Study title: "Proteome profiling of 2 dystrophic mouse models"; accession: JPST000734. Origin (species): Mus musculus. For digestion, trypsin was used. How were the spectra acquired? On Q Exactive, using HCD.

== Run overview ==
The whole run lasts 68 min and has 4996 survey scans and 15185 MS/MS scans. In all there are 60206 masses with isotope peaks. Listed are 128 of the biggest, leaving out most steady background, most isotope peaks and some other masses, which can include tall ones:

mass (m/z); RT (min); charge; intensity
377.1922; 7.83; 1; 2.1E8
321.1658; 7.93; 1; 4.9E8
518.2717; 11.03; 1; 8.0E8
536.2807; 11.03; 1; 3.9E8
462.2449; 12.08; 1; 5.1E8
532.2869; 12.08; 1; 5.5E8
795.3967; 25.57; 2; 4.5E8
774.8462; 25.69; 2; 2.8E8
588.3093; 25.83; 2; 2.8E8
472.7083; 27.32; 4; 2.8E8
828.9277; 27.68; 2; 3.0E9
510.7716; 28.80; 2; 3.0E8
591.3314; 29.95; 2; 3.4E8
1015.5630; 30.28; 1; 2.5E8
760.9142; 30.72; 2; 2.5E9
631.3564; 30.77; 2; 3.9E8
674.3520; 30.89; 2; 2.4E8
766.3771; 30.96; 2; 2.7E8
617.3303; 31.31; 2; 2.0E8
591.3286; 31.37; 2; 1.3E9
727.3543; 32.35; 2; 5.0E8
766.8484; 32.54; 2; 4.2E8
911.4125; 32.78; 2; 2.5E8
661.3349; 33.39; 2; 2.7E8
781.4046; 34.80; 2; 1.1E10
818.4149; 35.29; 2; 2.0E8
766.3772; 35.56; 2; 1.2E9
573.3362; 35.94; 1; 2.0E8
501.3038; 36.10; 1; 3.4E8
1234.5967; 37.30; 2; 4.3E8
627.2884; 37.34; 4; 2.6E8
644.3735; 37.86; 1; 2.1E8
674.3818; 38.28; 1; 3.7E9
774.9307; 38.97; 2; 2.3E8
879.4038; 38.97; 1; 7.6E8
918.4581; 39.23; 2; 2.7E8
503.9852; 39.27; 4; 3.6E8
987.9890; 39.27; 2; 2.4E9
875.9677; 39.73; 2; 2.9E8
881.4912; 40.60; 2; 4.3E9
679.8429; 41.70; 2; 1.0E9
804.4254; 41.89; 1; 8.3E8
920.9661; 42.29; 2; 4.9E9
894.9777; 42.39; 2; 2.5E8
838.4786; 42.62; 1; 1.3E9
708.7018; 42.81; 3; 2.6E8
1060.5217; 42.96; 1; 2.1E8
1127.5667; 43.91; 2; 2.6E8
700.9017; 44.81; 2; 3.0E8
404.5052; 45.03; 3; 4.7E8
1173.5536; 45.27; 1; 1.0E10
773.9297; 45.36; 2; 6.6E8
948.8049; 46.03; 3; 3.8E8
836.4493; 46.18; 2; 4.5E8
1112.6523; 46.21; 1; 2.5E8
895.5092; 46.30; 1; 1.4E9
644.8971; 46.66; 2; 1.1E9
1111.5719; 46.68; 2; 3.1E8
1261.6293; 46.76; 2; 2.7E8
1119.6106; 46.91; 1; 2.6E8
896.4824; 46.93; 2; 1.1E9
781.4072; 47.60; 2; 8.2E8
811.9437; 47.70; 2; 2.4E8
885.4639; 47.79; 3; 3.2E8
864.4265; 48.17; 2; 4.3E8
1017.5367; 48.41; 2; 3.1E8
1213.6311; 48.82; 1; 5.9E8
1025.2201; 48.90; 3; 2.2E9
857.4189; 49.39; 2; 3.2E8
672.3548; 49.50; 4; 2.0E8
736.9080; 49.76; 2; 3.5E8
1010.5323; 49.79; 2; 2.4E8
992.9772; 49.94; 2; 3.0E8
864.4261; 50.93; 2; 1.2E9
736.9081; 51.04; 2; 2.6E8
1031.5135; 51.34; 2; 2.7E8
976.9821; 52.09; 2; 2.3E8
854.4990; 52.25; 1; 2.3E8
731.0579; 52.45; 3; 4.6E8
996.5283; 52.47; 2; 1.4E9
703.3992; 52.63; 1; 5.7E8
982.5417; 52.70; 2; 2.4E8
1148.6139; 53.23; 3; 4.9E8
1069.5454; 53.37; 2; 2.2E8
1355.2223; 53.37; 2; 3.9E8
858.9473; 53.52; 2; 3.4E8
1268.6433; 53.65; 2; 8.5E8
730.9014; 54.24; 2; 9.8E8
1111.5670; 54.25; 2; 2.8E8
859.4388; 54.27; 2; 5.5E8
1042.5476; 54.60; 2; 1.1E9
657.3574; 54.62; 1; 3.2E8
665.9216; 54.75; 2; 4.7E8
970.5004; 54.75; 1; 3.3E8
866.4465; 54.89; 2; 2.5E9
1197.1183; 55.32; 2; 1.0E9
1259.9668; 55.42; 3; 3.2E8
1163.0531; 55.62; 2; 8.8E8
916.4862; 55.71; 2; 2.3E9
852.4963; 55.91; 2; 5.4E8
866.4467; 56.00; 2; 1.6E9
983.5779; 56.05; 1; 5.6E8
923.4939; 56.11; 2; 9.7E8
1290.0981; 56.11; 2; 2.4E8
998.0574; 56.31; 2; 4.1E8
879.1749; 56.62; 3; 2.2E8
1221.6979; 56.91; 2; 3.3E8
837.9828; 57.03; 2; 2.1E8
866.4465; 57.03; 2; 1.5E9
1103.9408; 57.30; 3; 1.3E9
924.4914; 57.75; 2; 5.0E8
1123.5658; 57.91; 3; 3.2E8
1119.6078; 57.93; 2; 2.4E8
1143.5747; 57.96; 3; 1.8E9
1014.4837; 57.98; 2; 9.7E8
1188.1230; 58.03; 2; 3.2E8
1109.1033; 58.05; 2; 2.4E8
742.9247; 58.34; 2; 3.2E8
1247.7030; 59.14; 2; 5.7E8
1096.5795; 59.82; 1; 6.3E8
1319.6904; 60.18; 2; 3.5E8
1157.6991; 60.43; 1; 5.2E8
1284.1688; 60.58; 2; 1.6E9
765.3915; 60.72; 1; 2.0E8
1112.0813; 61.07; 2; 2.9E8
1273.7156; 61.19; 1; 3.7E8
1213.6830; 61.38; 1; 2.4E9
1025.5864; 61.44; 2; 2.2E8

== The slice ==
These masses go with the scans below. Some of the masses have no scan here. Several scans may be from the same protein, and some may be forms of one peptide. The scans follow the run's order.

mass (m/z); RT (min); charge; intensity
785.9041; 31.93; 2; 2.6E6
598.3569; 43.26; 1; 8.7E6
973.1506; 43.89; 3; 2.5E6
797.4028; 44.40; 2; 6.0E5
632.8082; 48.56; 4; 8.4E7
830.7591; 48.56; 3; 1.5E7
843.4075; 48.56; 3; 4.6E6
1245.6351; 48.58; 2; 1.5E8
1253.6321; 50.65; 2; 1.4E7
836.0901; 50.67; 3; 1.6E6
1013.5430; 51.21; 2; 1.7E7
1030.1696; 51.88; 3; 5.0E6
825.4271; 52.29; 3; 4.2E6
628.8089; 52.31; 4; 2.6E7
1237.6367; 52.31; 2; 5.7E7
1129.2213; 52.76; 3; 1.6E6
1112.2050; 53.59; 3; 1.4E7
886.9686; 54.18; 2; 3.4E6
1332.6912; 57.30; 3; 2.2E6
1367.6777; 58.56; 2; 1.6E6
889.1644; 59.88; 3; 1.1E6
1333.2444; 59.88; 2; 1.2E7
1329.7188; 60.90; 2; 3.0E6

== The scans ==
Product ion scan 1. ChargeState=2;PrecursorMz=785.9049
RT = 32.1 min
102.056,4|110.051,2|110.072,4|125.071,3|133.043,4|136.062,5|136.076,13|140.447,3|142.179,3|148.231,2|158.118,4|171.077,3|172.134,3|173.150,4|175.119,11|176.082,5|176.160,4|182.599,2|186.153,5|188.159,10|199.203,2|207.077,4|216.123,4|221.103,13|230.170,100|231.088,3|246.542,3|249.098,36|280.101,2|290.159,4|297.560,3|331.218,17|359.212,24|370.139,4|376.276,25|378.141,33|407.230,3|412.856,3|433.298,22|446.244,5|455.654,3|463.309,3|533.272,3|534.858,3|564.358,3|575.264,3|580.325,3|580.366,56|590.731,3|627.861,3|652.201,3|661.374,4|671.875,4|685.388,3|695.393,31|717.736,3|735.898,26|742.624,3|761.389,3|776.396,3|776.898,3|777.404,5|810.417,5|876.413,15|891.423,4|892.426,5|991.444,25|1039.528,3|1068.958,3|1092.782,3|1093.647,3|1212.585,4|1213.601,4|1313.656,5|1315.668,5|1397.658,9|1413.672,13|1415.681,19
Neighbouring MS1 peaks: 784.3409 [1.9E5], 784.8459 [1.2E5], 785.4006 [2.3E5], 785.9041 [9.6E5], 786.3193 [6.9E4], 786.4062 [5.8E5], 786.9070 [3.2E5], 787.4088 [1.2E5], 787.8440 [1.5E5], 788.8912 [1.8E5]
Potential peptides:
- (+229.16)-ESSK(+100.02)DDFGK(+229.16): 90%
From: Titin (Ttn, A2ASS6)
Fragment matches: 376.276 [y1], 433.298 [y2], 580.366 [y3], 695.393 [y4], 810.417 [y5], 1212.585 [y8], 359.212 [b1], 446.244 [b2], 533.272 [b3], 761.389 [b4], 876.413 [b5], 991.444 [b6], 331.218 [a1], 776.898 [prec-H2O^2], 102.056 [immonium E], 230.170 [intact tag], 777.404 [prec-H2O^2+i]

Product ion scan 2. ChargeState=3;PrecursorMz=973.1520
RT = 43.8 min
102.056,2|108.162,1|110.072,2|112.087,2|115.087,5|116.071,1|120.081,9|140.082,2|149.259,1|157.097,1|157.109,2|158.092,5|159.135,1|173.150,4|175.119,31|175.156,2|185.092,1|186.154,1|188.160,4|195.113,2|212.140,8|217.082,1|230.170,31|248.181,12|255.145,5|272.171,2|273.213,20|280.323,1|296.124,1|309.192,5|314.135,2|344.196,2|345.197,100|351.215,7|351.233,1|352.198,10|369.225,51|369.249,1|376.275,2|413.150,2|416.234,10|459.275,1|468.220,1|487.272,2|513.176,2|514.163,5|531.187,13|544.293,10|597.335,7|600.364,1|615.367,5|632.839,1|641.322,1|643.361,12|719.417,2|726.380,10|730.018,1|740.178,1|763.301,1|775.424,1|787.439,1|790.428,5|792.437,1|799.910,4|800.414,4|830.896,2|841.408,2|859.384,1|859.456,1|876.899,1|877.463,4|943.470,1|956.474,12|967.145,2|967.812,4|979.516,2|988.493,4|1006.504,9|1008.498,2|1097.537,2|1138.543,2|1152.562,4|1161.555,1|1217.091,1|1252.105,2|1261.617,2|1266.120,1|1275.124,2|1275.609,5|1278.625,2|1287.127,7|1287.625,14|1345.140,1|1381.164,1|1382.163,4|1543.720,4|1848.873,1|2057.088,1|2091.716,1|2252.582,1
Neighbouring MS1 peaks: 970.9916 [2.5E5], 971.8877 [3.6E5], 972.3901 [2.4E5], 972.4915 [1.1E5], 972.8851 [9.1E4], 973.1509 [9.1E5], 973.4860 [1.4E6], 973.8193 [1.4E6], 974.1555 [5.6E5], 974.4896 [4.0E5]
Potential peptides:
- (+229.16)-N(+0.98)AAGVFSEPSESTGAITARDEVEPPR: 99%
From: Titin (Ttn, A2ASS6)
Fragment matches: 175.119 [y1], 272.171 [y2], 369.225 [y3], 597.335 [y5], 726.380 [y6], 841.408 [y7], 799.910 [y15^2], 956.474 [y18^2], 1287.127 [y25^2], 345.197 [b1], 416.234 [b2], 487.272 [b3], 544.293 [b4], 643.361 [b5], 790.428 [b6], 877.463 [b7], 1006.504 [b8], 1275.124 [b23^2], 157.109 [y1-H2O], 158.092 [y1-NH3], 255.145 [y2-NH3], 351.215 [y3-H2O], 352.198 [y3-NH3], 1152.562 [y10-NH3], 632.839 [y11-H2O^2], 1278.625 [y25-NH3^2], 859.456 [b7-H2O], 988.493 [b8-H2O], 1266.120 [b23-H2O^2], 459.275 [a3], 615.367 [a5], 967.145 [prec-H2O^3], 157.097 [int GV], 185.092 [int PS], 195.113 [int PP], 217.082 [int SE], 296.124 [int SEP-H2O], 314.135 [int SEP], 102.056 [immonium E], 112.087 [immonium R-NH3], 120.081 [immonium F], 230.170 [intact tag], 800.414 [y15^2+i], 1287.625 [y25^2+i]

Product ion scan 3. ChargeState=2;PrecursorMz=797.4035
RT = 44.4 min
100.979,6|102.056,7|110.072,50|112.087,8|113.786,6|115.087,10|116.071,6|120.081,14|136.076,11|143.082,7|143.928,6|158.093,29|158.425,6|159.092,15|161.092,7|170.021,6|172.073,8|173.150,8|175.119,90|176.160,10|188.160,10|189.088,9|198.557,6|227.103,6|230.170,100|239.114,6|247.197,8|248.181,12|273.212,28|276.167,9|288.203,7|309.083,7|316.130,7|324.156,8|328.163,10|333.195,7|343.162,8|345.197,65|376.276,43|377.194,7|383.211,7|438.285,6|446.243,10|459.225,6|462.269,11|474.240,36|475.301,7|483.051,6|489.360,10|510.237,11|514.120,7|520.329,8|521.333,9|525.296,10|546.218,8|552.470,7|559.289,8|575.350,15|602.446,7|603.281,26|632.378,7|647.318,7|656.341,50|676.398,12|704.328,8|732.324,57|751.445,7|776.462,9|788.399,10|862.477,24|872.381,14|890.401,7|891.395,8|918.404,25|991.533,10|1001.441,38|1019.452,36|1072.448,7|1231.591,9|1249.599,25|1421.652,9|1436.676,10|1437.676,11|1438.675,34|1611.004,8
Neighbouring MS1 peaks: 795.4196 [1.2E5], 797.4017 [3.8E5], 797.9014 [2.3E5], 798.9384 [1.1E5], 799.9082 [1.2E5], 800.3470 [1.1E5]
Potential peptides:
- (+229.16)-DEEEWTIVSTR: 99%
From: Titin (Ttn, A2ASS6)
Fragment matches: 175.119 [y1], 276.167 [y2], 462.269 [y4], 575.350 [y5], 676.398 [y6], 862.477 [y7], 1249.599 [y10], 345.197 [b1], 474.240 [b2], 603.281 [b3], 732.324 [b4], 918.404 [b5], 1019.452 [b6], 158.093 [y1-NH3], 1001.441 [b6-H2O], 446.243 [a2], 704.328 [a4], 788.399 [prec-H2O^2], 161.092 [int ST-CO], 189.088 [int ST], 316.130 [int EW], 546.218 [int EEWT], 102.056 [immonium E], 112.087 [immonium R-NH3], 159.092 [immonium W], 230.170 [intact tag]

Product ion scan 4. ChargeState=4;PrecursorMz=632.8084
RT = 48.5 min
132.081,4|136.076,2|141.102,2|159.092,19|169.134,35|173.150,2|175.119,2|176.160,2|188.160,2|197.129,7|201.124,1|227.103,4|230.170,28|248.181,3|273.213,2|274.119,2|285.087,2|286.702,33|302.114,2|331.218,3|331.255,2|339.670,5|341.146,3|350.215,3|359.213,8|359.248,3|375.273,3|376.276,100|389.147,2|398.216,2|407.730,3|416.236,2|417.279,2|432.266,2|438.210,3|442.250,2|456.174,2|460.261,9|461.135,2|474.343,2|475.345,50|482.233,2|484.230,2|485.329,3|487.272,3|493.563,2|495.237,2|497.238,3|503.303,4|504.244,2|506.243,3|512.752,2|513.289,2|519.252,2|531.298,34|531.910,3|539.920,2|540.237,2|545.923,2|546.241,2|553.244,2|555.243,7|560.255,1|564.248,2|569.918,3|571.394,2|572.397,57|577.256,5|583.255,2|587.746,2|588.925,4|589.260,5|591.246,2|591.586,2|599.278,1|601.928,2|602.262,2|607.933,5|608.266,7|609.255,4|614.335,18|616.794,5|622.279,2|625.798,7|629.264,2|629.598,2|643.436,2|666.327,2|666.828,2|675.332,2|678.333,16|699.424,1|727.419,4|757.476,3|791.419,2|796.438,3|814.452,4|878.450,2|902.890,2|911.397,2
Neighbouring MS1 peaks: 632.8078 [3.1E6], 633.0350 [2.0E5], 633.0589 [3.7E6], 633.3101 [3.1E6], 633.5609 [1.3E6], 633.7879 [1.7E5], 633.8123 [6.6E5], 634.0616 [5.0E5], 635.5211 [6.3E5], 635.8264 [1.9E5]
Potential peptides:
- (+229.16)-ETAM(+15.99)LSWDVPENDGGAPVK(+229.16) with a calcium ion in place of two protons (+37.947 Da) (unlocalised): 90%
From: Titin (Ttn, A2ASS6)
Fragment matches: 376.276 [y1], 475.345 [y2], 572.397 [y3], 286.702 [y3^2], 643.436 [y4], 757.476 [y6], 512.752 [y8^2], 625.798 [y10^2], 675.332 [y11^2], 359.213 [b1], 460.261 [b2], 531.298 [b3], 678.333 [b4], 791.419 [b5], 878.450 [b6], 359.248 [y1-NH3], 616.794 [y10-H2O^2], 666.327 [y11-H2O^2], 442.250 [b2-H2O], 513.289 [b3-H2O], 614.335 [b4-CH4SO], 727.419 [b5-CH4SO], 814.452 [b6-CH4SO], 331.218 [a1], 432.266 [a2], 503.303 [a3], 169.134 [int VP-CO], 197.129 [int VP], 201.124 [int LS], 227.103 [int PE], 274.119 [int SW], 302.114 [int WD], 341.146 [int PEN], 389.147 [int SWD], 159.092 [immonium W], 230.170 [intact tag], 666.828 [y11-H2O^2+i]

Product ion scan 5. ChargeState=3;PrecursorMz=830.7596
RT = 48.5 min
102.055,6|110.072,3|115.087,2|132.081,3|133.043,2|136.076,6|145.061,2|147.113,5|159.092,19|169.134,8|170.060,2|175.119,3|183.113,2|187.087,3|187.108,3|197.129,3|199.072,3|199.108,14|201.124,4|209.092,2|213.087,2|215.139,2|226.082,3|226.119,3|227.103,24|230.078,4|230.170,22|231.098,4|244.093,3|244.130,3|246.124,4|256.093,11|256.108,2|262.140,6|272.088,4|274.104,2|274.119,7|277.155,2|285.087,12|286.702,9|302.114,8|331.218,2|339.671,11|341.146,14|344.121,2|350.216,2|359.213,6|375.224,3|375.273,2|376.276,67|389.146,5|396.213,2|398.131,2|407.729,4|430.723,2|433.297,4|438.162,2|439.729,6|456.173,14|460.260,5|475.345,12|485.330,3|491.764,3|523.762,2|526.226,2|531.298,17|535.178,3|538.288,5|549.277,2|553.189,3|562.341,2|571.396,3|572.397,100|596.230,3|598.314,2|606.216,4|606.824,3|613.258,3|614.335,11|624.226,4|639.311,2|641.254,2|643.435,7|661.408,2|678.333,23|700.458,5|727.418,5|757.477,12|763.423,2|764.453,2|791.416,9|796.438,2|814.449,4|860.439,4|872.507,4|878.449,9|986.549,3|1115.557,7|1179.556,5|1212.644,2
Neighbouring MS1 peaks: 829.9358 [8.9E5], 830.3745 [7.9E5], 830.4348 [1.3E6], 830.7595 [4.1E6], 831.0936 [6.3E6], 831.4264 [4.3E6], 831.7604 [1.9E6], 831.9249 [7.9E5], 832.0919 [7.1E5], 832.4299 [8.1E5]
Against scan 4, this peptide measures about 37.95 Da lighter. Recurring here: that scan's b5, b6, y1, y2, y3, y3^2, y4 and y6. Shifted by that mass, divided by the ion's charge: that scan's y10^2 to 606.824.
Potential peptides:
- (+229.16)-ETAM(+15.99)LSWDVPENDGGAPVK(+229.16): 99%
From: Titin (Ttn, A2ASS6)
Fragment matches: 376.276 [y1], 475.345 [y2], 572.397 [y3], 286.702 [y3^2], 643.435 [y4], 700.458 [y5], 757.477 [y6], 872.507 [y7], 986.549 [y8], 1212.644 [y10], 606.824 [y10^2], 359.213 [b1], 460.260 [b2], 531.298 [b3], 678.333 [b4], 791.416 [b5], 878.449 [b6], 1179.556 [b8], 598.314 [y10-NH3^2], 614.335 [b4-CH4SO], 727.418 [b5-CH4SO], 814.449 [b6-CH4SO], 860.439 [b6-H2O], 1115.557 [b8-CH4SO], 331.218 [a1], 763.423 [a5], 169.134 [int VP-CO], 183.113 [int LS-H2O], 197.129 [int VP], 199.108 [int PE-CO], 201.124 [int LS], 209.092 [int PE-H2O], 226.082 [int EN-H2O], 226.119 [int GAP], 227.103 [int PE], 230.078 [int ND], 244.093 [int EN], 246.124 [int SW-CO], 256.108 [int SW-H2O], 274.119 [int SW], 302.114 [int WD], 341.146 [int PEN], 344.121 [int NDGG], 389.146 [int SWD], 456.173 [int PEND], 102.055 [immonium E], 159.092 [immonium W], 230.170 [intact tag]

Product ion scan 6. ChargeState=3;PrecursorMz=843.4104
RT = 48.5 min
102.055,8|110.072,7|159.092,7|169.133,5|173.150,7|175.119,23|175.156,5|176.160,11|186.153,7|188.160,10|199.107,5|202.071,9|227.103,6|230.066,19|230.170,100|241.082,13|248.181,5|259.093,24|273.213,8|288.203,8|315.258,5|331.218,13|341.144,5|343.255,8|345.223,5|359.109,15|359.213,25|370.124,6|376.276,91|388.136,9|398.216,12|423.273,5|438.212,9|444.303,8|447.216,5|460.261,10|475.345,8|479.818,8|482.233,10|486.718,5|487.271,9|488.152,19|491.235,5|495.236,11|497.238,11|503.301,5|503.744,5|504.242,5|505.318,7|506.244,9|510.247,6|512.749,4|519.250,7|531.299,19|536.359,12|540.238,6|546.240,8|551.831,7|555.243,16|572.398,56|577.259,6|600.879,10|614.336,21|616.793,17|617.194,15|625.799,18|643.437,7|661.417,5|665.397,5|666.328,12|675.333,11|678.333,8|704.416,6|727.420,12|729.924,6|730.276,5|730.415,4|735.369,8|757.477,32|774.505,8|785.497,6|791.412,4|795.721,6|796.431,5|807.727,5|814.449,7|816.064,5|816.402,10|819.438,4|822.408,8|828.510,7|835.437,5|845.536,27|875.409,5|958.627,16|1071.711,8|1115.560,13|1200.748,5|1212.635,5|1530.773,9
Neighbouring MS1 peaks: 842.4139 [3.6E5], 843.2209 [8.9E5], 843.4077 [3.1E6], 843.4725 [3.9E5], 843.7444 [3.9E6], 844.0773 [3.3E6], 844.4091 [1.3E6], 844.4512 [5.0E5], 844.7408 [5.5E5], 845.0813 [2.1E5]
Against scan 5, this peptide measures about 37.95 Da heavier. The peaks in common include that scan's b3, b4, b5, y1, y2, y3, y4 and y6. Shifted by that mass, divided by the ion's charge: that scan's y10^2 to 625.799.
Potential peptides:
- (+229.16)-ETAM(+15.99)LSWDVPENDGGAPVK(+229.16) with a potassium ion in place of a proton (+37.956 Da); the site is not settled: 90%
From: Titin (Ttn, A2ASS6)
Fragment matches: 376.276 [y1], 475.345 [y2], 572.398 [y3], 643.437 [y4], 757.477 [y6], 625.799 [y10^2], 675.333 [y11^2], 359.213 [b1], 460.261 [b2], 531.299 [b3], 678.333 [b4], 791.412 [b5], 447.216 [y7-NH3^2], 504.242 [y8-NH3^2], 616.793 [y10-H2O^2], 666.328 [y11-H2O^2], 614.336 [b4-CH4SO], 727.420 [b5-CH4SO], 814.449 [b6-CH4SO], 1115.560 [b8-CH4SO], 331.218 [a1], 503.301 [a3], 341.144 [int PEN], 102.055 [immonium E], 159.092 [immonium W], 230.170 [intact tag]

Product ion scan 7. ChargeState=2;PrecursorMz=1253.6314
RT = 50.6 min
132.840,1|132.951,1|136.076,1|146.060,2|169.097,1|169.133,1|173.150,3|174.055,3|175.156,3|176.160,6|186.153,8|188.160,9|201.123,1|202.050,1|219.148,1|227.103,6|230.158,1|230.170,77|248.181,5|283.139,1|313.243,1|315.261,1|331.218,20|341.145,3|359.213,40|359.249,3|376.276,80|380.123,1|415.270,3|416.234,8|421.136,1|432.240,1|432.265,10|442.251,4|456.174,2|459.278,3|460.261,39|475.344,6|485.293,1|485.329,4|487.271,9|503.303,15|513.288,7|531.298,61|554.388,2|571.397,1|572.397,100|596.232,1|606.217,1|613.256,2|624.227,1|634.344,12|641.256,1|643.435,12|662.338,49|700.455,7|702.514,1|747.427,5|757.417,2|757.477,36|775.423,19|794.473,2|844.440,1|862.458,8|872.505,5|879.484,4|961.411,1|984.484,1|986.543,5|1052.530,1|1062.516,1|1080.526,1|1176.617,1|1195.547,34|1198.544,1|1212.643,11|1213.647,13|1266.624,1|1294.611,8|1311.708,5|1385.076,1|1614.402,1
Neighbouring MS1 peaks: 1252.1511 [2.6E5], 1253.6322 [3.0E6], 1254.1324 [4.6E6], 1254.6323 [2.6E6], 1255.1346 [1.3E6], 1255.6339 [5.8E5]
Against scan 5, the neutral mass is about 15.99 Da heavier. Recurring here: that scan's y2, y3, y4, y5, y6, y7, y8 and y10. Moved by the same mass: scan 5's b8 to 1195.547.
Potential peptides:
- (+229.16)-ETAMLSW(+31.99)DVPENDGGAPVK(+229.16): 90%
From: Titin (Ttn, A2ASS6)
Fragment matches: 376.276 [y1], 475.344 [y2], 572.397 [y3], 643.435 [y4], 700.455 [y5], 757.477 [y6], 872.505 [y7], 986.543 [y8], 1212.643 [y10], 1311.708 [y11], 359.213 [b1], 460.261 [b2], 531.298 [b3], 662.338 [b4], 775.423 [b5], 862.458 [b6], 1080.526 [b7], 1195.547 [b8], 1294.611 [b9], 359.249 [y1-NH3], 554.388 [y3-H2O], 442.251 [b2-H2O], 513.288 [b3-H2O], 757.417 [b5-H2O], 844.440 [b6-H2O], 1062.516 [b7-H2O], 331.218 [a1], 432.265 [a2], 503.303 [a3], 634.344 [a4], 747.427 [a5], 1052.530 [a7], 1266.624 [a9], 169.097 [int AP], 201.123 [int LS], 227.103 [int PE], 283.139 [int GGAP], 341.145 [int PEN], 421.136 [int SW(+31.99)D], 456.174 [int PEND], 230.170 [intact tag], 1213.647 [y10+i]

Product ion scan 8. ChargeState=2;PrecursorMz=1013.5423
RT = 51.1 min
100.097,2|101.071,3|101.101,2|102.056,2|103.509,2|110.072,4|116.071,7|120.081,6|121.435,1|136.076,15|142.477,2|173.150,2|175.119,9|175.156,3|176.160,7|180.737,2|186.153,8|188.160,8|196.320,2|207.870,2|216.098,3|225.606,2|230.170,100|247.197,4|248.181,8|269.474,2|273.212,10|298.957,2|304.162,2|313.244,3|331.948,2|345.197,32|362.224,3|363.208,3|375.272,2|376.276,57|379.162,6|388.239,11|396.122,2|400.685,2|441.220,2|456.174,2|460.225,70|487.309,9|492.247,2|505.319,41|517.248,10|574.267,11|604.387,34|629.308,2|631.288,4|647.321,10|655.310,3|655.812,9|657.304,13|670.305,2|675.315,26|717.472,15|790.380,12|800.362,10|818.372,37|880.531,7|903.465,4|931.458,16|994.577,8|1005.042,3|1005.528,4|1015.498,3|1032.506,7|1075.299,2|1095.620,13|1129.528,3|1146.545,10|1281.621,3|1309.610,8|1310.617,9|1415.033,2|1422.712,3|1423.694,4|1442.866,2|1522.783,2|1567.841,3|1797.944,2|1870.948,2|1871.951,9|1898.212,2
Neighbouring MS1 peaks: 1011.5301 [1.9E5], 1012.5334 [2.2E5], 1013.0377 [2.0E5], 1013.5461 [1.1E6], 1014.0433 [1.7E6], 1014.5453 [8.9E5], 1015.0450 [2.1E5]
Potential peptides:
- (+229.16)-DDGGTE(+14.02)ITNYIVEK(+229.16): 90%
From: Titin (Ttn, A2ASS6)
Fragment matches: 376.276 [y1], 505.319 [y2], 604.387 [y3], 717.472 [y4], 880.531 [y5], 994.577 [y6], 1095.620 [y7], 345.197 [b1], 460.225 [b2], 517.248 [b3], 574.267 [b4], 675.315 [b5], 818.372 [b6], 931.458 [b7], 1032.506 [b8], 1146.545 [b9], 1309.610 [b10], 487.309 [y2-H2O], 657.304 [b5-H2O], 800.362 [b6-H2O], 1129.528 [b9-NH3], 647.321 [a5], 790.380 [a6], 903.465 [a7], 1281.621 [a10], 216.098 [int TN], 379.162 [int TNY], 492.247 [int ITNY], 102.056 [immonium E], 136.076 [immonium Y], 230.170 [intact tag], 1310.617 [b10+i]

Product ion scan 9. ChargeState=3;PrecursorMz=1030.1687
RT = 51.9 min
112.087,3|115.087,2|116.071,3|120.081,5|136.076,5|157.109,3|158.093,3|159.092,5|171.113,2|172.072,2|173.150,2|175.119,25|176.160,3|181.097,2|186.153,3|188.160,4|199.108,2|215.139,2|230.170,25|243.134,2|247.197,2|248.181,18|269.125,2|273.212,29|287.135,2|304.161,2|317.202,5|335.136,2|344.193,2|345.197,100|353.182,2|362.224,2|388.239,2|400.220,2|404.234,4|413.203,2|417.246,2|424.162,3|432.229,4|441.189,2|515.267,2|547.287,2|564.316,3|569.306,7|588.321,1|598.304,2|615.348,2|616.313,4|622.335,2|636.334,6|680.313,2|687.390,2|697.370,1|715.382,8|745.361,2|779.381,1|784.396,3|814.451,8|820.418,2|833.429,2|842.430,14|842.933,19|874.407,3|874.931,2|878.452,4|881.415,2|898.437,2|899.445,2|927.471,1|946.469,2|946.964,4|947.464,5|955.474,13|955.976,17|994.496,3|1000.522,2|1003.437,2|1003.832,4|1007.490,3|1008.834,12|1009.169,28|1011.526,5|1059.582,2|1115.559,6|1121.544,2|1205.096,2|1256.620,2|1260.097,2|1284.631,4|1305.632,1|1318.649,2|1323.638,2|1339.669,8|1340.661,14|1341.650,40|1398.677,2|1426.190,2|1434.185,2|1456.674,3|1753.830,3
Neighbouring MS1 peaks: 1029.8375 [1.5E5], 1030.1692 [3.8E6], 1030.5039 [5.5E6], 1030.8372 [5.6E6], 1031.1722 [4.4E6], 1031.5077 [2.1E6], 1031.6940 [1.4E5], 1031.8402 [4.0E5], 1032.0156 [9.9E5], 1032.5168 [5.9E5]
Potential peptides:
- (+229.16)-N(+0.98)SM(+15.99)TVVWDRPTVDGGSEINGYFLER: 98%
From: Titin (Ttn, A2ASS6)
Fragment matches: 175.119 [y1], 304.161 [y2], 417.246 [y3], 564.316 [y4], 784.396 [y6], 898.437 [y7], 1011.526 [y8], 1284.631 [y11], 1341.650 [y12], 1456.674 [y13], 1753.830 [y16], 955.474 [y17^2], 1205.096 [y21^2], 345.197 [b1], 432.229 [b2], 680.313 [b4], 779.381 [b5], 878.452 [b6], 157.109 [y1-H2O], 158.093 [y1-NH3], 287.135 [y2-NH3], 400.220 [y3-NH3], 547.287 [y4-NH3], 881.415 [y7-NH3], 994.496 [y8-NH3], 1323.638 [y12-H2O], 946.469 [y17-H2O^2], 946.964 [y17-NH3^2], 515.267 [b3-CH4SO], 616.313 [b4-CH4SO], 715.382 [b5-CH4SO], 814.451 [b6-CH4SO], 1115.559 [b8-CH4SO], 317.202 [a1], 404.234 [a2], 1008.834 [prec-CH4SO^3], 171.113 [int PT-CO], 172.072 [int NG], 181.097 [int PT-H2O], 199.108 [int PT], 215.139 [int EI-CO], 243.134 [int EI], 335.136 [int NGY], 413.203 [int PTVD], 112.087 [immonium R-NH3], 120.081 [immonium F], 136.076 [immonium Y], 159.092 [immonium W], 230.170 [intact tag], 899.445 [y7+i], 947.464 [y17-NH3^2+i], 955.976 [y17^2+i], 1009.169 [prec-CH4SO^3+i]

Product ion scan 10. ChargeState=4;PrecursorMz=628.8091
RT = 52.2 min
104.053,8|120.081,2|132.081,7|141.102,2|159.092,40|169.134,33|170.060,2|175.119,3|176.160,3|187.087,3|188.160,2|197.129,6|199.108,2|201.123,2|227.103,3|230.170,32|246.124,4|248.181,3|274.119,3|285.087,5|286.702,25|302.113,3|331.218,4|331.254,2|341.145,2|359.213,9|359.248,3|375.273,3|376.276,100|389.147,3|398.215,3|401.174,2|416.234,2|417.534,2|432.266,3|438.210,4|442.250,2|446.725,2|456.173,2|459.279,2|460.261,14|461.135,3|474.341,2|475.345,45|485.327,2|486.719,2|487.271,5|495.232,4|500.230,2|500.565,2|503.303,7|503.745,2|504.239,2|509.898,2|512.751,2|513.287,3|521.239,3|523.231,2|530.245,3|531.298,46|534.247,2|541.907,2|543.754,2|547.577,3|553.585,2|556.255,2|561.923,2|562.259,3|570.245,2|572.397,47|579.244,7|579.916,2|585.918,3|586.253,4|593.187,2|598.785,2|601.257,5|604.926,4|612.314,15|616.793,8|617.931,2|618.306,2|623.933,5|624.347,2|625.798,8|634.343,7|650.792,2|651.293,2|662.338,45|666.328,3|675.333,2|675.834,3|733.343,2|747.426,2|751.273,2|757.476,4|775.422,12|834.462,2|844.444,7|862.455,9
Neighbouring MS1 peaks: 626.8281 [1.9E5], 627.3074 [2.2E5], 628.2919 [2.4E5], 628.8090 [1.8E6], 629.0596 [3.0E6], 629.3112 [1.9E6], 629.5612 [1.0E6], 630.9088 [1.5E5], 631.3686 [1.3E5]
Against scan 4, the neutral mass is about 16.00 Da lighter. Recurring here: that scan's y1, y2, y3, y3^2, y6, y8^2, y10^2 and y11^2. Moved by the same mass: that scan's b4 to 662.338, b5 to 775.422, b6 to 862.455.
Potential peptides:
- (+229.16)-ETAMLSWDVPENDGGAPVK(+229.16) with a calcium ion in place of two protons (+37.947 Da); the site is not settled: 90%
From: Titin (Ttn, A2ASS6)
Fragment matches: 376.276 [y1], 475.345 [y2], 572.397 [y3], 286.702 [y3^2], 757.476 [y6], 512.751 [y8^2], 625.798 [y10^2], 675.333 [y11^2], 359.213 [b1], 460.261 [b2], 531.298 [b3], 662.338 [b4], 775.422 [b5], 862.455 [b6], 359.248 [y1-NH3], 446.725 [y7-H2O^2], 503.745 [y8-H2O^2], 504.239 [y8-NH3^2], 616.793 [y10-H2O^2], 666.328 [y11-H2O^2], 442.250 [b2-H2O], 513.287 [b3-H2O], 844.444 [b6-H2O], 331.218 [a1], 432.266 [a2], 503.303 [a3], 634.343 [a4], 747.426 [a5], 834.462 [a6], 169.134 [int VP-CO], 197.129 [int VP], 199.108 [int PE-CO], 201.123 [int LS], 227.103 [int PE], 246.124 [int SW-CO], 274.119 [int SW], 302.113 [int WD], 341.145 [int PEN], 389.147 [int SWD], 104.053 [immonium M], 159.092 [immonium W], 230.170 [intact tag], 675.834 [y11^2+i]

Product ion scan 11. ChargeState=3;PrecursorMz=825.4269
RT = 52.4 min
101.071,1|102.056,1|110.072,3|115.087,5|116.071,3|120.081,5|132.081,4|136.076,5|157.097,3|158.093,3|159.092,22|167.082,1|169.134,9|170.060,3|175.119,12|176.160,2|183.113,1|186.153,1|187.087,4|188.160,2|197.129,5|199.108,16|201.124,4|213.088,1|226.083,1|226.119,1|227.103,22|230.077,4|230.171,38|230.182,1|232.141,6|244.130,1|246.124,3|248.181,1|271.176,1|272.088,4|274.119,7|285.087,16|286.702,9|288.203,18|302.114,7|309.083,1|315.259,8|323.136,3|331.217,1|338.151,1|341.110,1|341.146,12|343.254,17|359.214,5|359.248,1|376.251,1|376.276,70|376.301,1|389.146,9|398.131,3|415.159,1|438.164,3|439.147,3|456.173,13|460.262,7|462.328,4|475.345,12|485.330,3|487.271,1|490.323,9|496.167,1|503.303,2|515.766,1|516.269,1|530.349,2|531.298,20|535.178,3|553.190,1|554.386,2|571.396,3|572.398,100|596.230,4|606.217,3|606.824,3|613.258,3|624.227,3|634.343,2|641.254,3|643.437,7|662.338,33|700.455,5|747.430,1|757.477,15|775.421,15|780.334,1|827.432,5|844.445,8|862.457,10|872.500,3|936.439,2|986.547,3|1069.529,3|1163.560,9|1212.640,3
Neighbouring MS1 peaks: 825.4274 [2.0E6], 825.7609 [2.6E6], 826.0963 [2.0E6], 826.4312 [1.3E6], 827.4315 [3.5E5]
Relative to scan 5, the neutral mass is about 16.00 Da lighter. The peaks in common include that scan's y3^2, y4, y5, y6, y7, y8, y10 and y10^2. Shifted by that mass: that scan's b4 to 662.338, b5 to 775.421, b6 to 862.457, b8 to 1163.560.
Potential peptides:
- (+229.16)-ETAMLSWDVPENDGGAPVK(+229.16): 99%
From: Titin (Ttn, A2ASS6)
Fragment matches: 376.276 [y1], 475.345 [y2], 572.398 [y3], 286.702 [y3^2], 643.437 [y4], 700.455 [y5], 757.477 [y6], 872.500 [y7], 986.547 [y8], 1212.640 [y10], 606.824 [y10^2], 359.214 [b1], 460.262 [b2], 531.298 [b3], 662.338 [b4], 775.421 [b5], 862.457 [b6], 1163.560 [b8], 359.248 [y1-NH3], 554.386 [y3-H2O], 844.445 [b6-H2O], 331.217 [a1], 503.303 [a3], 634.343 [a4], 747.430 [a5], 169.134 [int VP-CO], 183.113 [int LS-H2O], 197.129 [int VP], 199.108 [int PE-CO], 201.124 [int LS], 226.119 [int GAP], 227.103 [int PE], 230.077 [int ND], 246.124 [int SW-CO], 274.119 [int SW], 302.114 [int WD], 323.136 [int PEN-H2O], 341.146 [int PEN], 389.146 [int SWD], 456.173 [int PEND], 102.056 [immonium E], 159.092 [immonium W], 230.171 [intact tag]

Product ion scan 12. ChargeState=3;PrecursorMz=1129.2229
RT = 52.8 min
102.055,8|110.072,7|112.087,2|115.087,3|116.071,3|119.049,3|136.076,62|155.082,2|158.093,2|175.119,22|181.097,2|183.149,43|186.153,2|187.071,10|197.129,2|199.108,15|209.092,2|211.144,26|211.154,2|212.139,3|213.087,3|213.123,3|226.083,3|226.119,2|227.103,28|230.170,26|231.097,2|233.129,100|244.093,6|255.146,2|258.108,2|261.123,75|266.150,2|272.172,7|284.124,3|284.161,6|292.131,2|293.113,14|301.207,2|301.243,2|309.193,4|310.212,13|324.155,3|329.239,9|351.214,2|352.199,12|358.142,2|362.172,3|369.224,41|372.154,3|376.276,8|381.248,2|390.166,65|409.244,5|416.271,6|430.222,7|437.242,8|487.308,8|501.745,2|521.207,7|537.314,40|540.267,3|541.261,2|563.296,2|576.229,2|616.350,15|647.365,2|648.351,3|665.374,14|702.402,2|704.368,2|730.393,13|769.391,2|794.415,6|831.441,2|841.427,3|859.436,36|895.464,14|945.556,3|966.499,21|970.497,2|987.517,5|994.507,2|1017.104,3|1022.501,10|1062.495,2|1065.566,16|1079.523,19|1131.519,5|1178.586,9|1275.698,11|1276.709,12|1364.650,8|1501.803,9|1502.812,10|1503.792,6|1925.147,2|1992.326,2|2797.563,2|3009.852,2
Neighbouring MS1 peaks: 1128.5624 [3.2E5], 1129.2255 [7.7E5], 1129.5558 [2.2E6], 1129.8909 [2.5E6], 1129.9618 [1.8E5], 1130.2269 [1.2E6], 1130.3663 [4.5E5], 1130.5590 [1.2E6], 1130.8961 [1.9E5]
Potential peptides:
- (+229.16)-VSAENEYGVGEPYEMPEPIVATEQPAPPR: 99%
From: Titin (Ttn, A2ASS6)
Fragment matches: 175.119 [y1], 272.172 [y2], 369.224 [y3], 537.314 [y5], 665.374 [y6], 794.415 [y7], 895.464 [y8], 966.499 [y9], 1065.566 [y10], 1275.698 [y12], 1501.803 [y14], 329.239 [b1], 416.271 [b2], 487.308 [b3], 616.350 [b4], 730.393 [b5], 859.436 [b6], 1022.501 [b7], 1079.523 [b8], 1178.586 [b9], 1364.650 [b11], 158.093 [y1-NH3], 255.146 [y2-NH3], 351.214 [y3-H2O], 352.199 [y3-NH3], 648.351 [y6-NH3], 841.427 [b6-H2O], 1062.495 [b8-NH3], 301.243 [a1], 702.402 [a5], 831.441 [a6], 994.507 [a7], 183.149 [int PI-CO], 187.071 [int GE], 199.108 [int EP-CO], 209.092 [int EP-H2O], 211.144 [int PI], 213.087 [int TE-H2O], 226.083 [int EN-H2O], 226.119 [int QP], 227.103 [int EP], 231.097 [int TE], 233.129 [int PY-CO], 244.093 [int EN], 258.108 [int EQ], 261.123 [int PY], 266.150 [int PAP], 284.124 [int GEP], 293.113 [int EY], 310.212 [int PIV], 324.155 [int PEP], 358.142 [int EMP], 372.154 [int EPY-H2O], 381.248 [int PIVA], 390.166 [int EPY], 437.242 [int PEPI], 521.207 [int PYEM], 102.055 [immonium E], 112.087 [immonium R-NH3], 136.076 [immonium Y], 230.170 [intact tag], 1276.709 [y12+i], 1502.812 [y14+i]

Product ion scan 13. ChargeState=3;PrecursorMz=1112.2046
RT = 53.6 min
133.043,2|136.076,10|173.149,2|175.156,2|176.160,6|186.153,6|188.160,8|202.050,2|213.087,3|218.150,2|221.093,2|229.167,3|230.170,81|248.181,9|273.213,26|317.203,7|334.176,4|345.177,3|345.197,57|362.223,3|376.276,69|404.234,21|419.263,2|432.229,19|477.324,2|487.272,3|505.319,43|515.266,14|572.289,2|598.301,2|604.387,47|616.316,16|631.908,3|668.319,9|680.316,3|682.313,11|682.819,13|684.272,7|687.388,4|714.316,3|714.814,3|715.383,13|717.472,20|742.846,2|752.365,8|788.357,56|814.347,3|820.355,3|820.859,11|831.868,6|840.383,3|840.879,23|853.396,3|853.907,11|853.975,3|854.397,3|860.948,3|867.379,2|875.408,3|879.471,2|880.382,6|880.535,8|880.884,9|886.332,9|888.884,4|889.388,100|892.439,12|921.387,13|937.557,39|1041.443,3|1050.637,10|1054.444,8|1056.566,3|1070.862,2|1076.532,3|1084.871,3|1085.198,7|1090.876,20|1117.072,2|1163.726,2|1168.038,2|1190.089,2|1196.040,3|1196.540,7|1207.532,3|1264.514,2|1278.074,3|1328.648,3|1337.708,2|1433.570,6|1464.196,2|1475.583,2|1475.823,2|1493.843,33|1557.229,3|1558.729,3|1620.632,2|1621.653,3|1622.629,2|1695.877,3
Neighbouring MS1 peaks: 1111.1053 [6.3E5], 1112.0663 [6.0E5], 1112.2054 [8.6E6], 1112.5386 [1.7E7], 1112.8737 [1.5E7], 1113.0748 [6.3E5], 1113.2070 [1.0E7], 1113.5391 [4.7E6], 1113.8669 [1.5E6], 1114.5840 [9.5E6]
Potential peptides:
- (+229.16)-DSM(+15.99)TVC(+57.02)W(+31.99)NRPDSDGGSEIIGYIVEK(+229.16): 85%
From: Titin (Ttn, A2ASS6)
Fragment matches: 376.276 [y1], 505.319 [y2], 604.387 [y3], 717.472 [y4], 880.535 [y5], 937.557 [y6], 1050.637 [y7], 1163.726 [y8], 1493.843 [y12], 345.197 [b1], 432.229 [b2], 680.316 [b4], 714.316 [b9^2], 820.355 [b11^2], 921.387 [b13^2], 1475.823 [y12-H2O], 1190.089 [y19-NH3^2], 515.266 [b3-CH4SO], 616.316 [b4-CH4SO], 715.383 [b5-CH4SO], 875.408 [b6-CH4SO], 1207.532 [b8-CH4SO], 317.203 [a1], 404.234 [a2], 1090.876 [prec-CH4SO^3], 334.176 [int IGY], 133.043 [immonium C(cam)], 136.076 [immonium Y], 230.170 [intact tag], 714.814 [b9^2+i]

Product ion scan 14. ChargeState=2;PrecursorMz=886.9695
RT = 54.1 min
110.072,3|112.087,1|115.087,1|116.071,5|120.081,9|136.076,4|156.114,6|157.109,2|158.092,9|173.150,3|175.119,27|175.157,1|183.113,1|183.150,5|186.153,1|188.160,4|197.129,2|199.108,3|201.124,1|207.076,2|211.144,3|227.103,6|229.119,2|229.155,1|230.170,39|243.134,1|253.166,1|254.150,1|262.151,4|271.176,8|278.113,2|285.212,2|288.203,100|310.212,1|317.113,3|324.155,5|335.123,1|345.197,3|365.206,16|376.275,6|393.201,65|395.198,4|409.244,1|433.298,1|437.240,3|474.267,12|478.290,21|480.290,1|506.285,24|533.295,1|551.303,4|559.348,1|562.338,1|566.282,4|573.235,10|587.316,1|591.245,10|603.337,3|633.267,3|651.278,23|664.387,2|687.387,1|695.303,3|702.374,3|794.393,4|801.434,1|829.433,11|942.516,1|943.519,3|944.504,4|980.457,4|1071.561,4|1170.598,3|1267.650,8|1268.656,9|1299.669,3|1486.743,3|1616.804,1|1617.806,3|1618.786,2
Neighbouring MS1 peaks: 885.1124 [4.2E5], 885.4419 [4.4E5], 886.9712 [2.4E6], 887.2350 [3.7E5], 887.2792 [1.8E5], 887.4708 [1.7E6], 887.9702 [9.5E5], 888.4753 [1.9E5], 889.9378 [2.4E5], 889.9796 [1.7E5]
Potential peptides:
- (+229.16)-M(+31.99)LPPEIELDADLR: 90%
From: Titin (Ttn, A2ASS6)
Fragment matches: 175.119 [y1], 288.203 [y2], 474.267 [y4], 702.374 [y6], 944.504 [y8], 1170.598 [y10], 1267.650 [y11], 393.201 [b1], 506.285 [b2], 603.337 [b3], 829.433 [b5], 942.516 [b6], 1071.561 [b7], 1299.669 [b9], 157.109 [y1-H2O], 158.092 [y1-NH3], 271.176 [y2-NH3], 365.206 [a1], 478.290 [a2], 801.434 [a5], 183.150 [int LP-CO], 199.108 [int PE-CO], 201.124 [int LD-CO], 211.144 [int LP], 227.103 [int PE], 229.119 [int LD], 243.134 [int EI], 324.155 [int PPE], 437.240 [int LPPE], 566.282 [int PPEIE], 112.087 [immonium R-NH3], 230.170 [intact tag], 1268.656 [y11+i]

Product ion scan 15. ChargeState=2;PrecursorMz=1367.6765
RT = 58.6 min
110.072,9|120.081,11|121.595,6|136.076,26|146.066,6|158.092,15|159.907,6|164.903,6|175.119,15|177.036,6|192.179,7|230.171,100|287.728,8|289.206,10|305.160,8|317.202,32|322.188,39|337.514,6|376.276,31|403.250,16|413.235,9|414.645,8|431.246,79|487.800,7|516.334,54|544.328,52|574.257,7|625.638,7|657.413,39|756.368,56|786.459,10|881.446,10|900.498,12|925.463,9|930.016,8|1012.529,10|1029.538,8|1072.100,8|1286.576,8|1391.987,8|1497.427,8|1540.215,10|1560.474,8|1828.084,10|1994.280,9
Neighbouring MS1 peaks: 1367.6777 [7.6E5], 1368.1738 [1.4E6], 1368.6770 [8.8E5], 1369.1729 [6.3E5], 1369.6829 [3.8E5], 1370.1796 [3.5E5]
Potential peptides:
- (+229.16)-SNILENEFTVSGLTEDAAYEFR: 90%
From: Titin (Ttn, A2ASS6)
Fragment matches: 175.119 [y1], 322.188 [y2], 756.368 [y6], 317.202 [b1], 431.246 [b2], 544.328 [b3], 657.413 [b4], 786.459 [b5], 900.498 [b6], 1029.538 [b7], 158.092 [y1-NH3], 305.160 [y2-NH3], 413.235 [b2-H2O], 289.206 [a1], 403.250 [a2], 516.334 [a3], 120.081 [immonium F], 136.076 [immonium Y], 230.171 [intact tag]

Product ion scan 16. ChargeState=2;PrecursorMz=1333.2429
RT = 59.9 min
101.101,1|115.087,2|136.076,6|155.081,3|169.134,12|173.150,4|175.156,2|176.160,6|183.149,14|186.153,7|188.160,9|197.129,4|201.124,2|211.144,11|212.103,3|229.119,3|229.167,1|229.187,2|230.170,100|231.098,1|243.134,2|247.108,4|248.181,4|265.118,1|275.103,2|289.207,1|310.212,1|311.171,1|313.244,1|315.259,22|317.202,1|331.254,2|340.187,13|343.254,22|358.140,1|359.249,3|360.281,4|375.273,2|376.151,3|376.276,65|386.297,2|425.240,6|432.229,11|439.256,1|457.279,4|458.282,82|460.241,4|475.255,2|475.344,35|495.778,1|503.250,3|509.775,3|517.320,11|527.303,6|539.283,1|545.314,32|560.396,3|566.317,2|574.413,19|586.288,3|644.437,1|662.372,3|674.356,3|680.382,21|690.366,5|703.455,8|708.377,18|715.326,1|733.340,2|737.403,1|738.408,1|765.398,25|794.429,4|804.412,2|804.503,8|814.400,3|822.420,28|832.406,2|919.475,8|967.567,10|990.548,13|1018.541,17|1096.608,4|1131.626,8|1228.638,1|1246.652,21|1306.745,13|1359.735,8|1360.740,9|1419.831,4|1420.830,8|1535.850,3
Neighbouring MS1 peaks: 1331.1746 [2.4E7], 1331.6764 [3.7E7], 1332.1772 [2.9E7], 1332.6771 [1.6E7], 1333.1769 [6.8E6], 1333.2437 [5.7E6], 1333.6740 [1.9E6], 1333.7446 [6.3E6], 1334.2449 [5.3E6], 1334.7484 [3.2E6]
Potential peptides:
- (+229.16)-IDSYGGPVIDLPLEYTEVVK(+229.16): 99%
From: Titin (Ttn, A2ASS6)
Fragment matches: 376.276 [y1], 475.344 [y2], 574.413 [y3], 703.455 [y4], 804.503 [y5], 967.567 [y6], 1096.608 [y7], 1306.745 [y9], 1419.831 [y10], 343.254 [b1], 458.282 [b2], 545.314 [b3], 708.377 [b4], 765.398 [b5], 822.420 [b6], 919.475 [b7], 1018.541 [b8], 1131.626 [b9], 1246.652 [b10], 1359.735 [b11], 359.249 [y1-NH3], 527.303 [b3-H2O], 690.366 [b4-H2O], 804.412 [b6-H2O], 1228.638 [b10-H2O], 315.259 [a1], 517.320 [a3], 680.382 [a4], 737.403 [a5], 794.429 [a6], 990.548 [a8], 155.081 [int GP], 169.134 [int PV-CO], 183.149 [int LP-CO], 197.129 [int PV], 201.124 [int ID-CO], 211.144 [int LP], 212.103 [int GGP], 229.119 [int ID], 231.098 [int TE], 243.134 [int LE], 247.108 [int YT-H2O], 265.118 [int YT], 310.212 [int PVI], 311.171 [int GGPV], 340.187 [int PLE], 425.240 [int PVID], 439.256 [int IDLP], 503.250 [int PLEY], 733.340 [int PLEYTE], 136.076 [immonium Y], 230.170 [intact tag], 1360.740 [b11+i]

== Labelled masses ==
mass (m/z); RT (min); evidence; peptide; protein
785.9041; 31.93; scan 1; (+229.16)-ESSK(+100.02)DDFGK(+229.16); Ttn
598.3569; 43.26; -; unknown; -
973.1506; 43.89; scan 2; (+229.16)-N(+0.98)AAGVFSEPSESTGAITARDEVEPPR; Ttn
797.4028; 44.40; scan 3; (+229.16)-DEEEWTIVSTR; Ttn
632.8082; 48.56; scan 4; (+229.16)-ETAM(+15.99)LSWDVPENDGGAPVK(+229.16) plus a calcium ion in place of two protons (+37.947 Da), site not determined; Ttn
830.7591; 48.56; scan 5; (+229.16)-ETAM(+15.99)LSWDVPENDGGAPVK(+229.16); Ttn
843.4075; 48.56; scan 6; (+229.16)-ETAM(+15.99)LSWDVPENDGGAPVK(+229.16) + a potassium ion in place of a proton (+37.956 Da) (site open); Ttn
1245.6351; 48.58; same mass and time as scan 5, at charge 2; (+229.16)-ETAM(+15.99)LSWDVPENDGGAPVK(+229.16); Ttn
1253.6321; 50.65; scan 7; (+229.16)-ETAMLSW(+31.99)DVPENDGGAPVK(+229.16); Ttn
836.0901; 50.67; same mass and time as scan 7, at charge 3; (+229.16)-ETAMLSW(+31.99)DVPENDGGAPVK(+229.16); Ttn
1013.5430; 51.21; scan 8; (+229.16)-DDGGTE(+14.02)ITNYIVEK(+229.16); Ttn
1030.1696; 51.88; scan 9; (+229.16)-N(+0.98)SM(+15.99)TVVWDRPTVDGGSEINGYFLER; Ttn
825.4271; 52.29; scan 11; (+229.16)-ETAMLSWDVPENDGGAPVK(+229.16); Ttn
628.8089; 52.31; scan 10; (+229.16)-ETAMLSWDVPENDGGAPVK(+229.16) with a calcium ion in place of two protons (+37.947 Da) (unlocalised); Ttn
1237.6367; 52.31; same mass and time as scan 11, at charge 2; (+229.16)-ETAMLSWDVPENDGGAPVK(+229.16); Ttn
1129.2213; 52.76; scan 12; (+229.16)-VSAENEYGVGEPYEMPEPIVATEQPAPPR; Ttn
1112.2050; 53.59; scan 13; (+229.16)-DSM(+15.99)TVC(+57.02)W(+31.99)NRPDSDGGSEIIGYIVEK(+229.16); Ttn
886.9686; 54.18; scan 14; (+229.16)-M(+31.99)LPPEIELDADLR; Ttn
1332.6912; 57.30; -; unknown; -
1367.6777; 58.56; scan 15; (+229.16)-SNILENEFTVSGLTEDAAYEFR; Ttn
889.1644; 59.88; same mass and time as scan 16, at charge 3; (+229.16)-IDSYGGPVIDLPLEYTEVVK(+229.16); Ttn
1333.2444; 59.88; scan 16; (+229.16)-IDSYGGPVIDLPLEYTEVVK(+229.16); Ttn
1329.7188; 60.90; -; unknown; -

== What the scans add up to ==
- Scans 1, 2, 3, 4, 5, 6, 7, 8, 9, 10, 11, 12, 13, 14, 15 and 16: 11 peptides of Titin (Ttn, A2ASS6). These scans cover residues 23198-23219, 23644-23656, 24306-24331, 25622-25646, 26162-26170, 28081-28099, 28653-28672, 28869-28893, 28998-29008, 30311-30339 and 30556-30569 of its 35213 residues.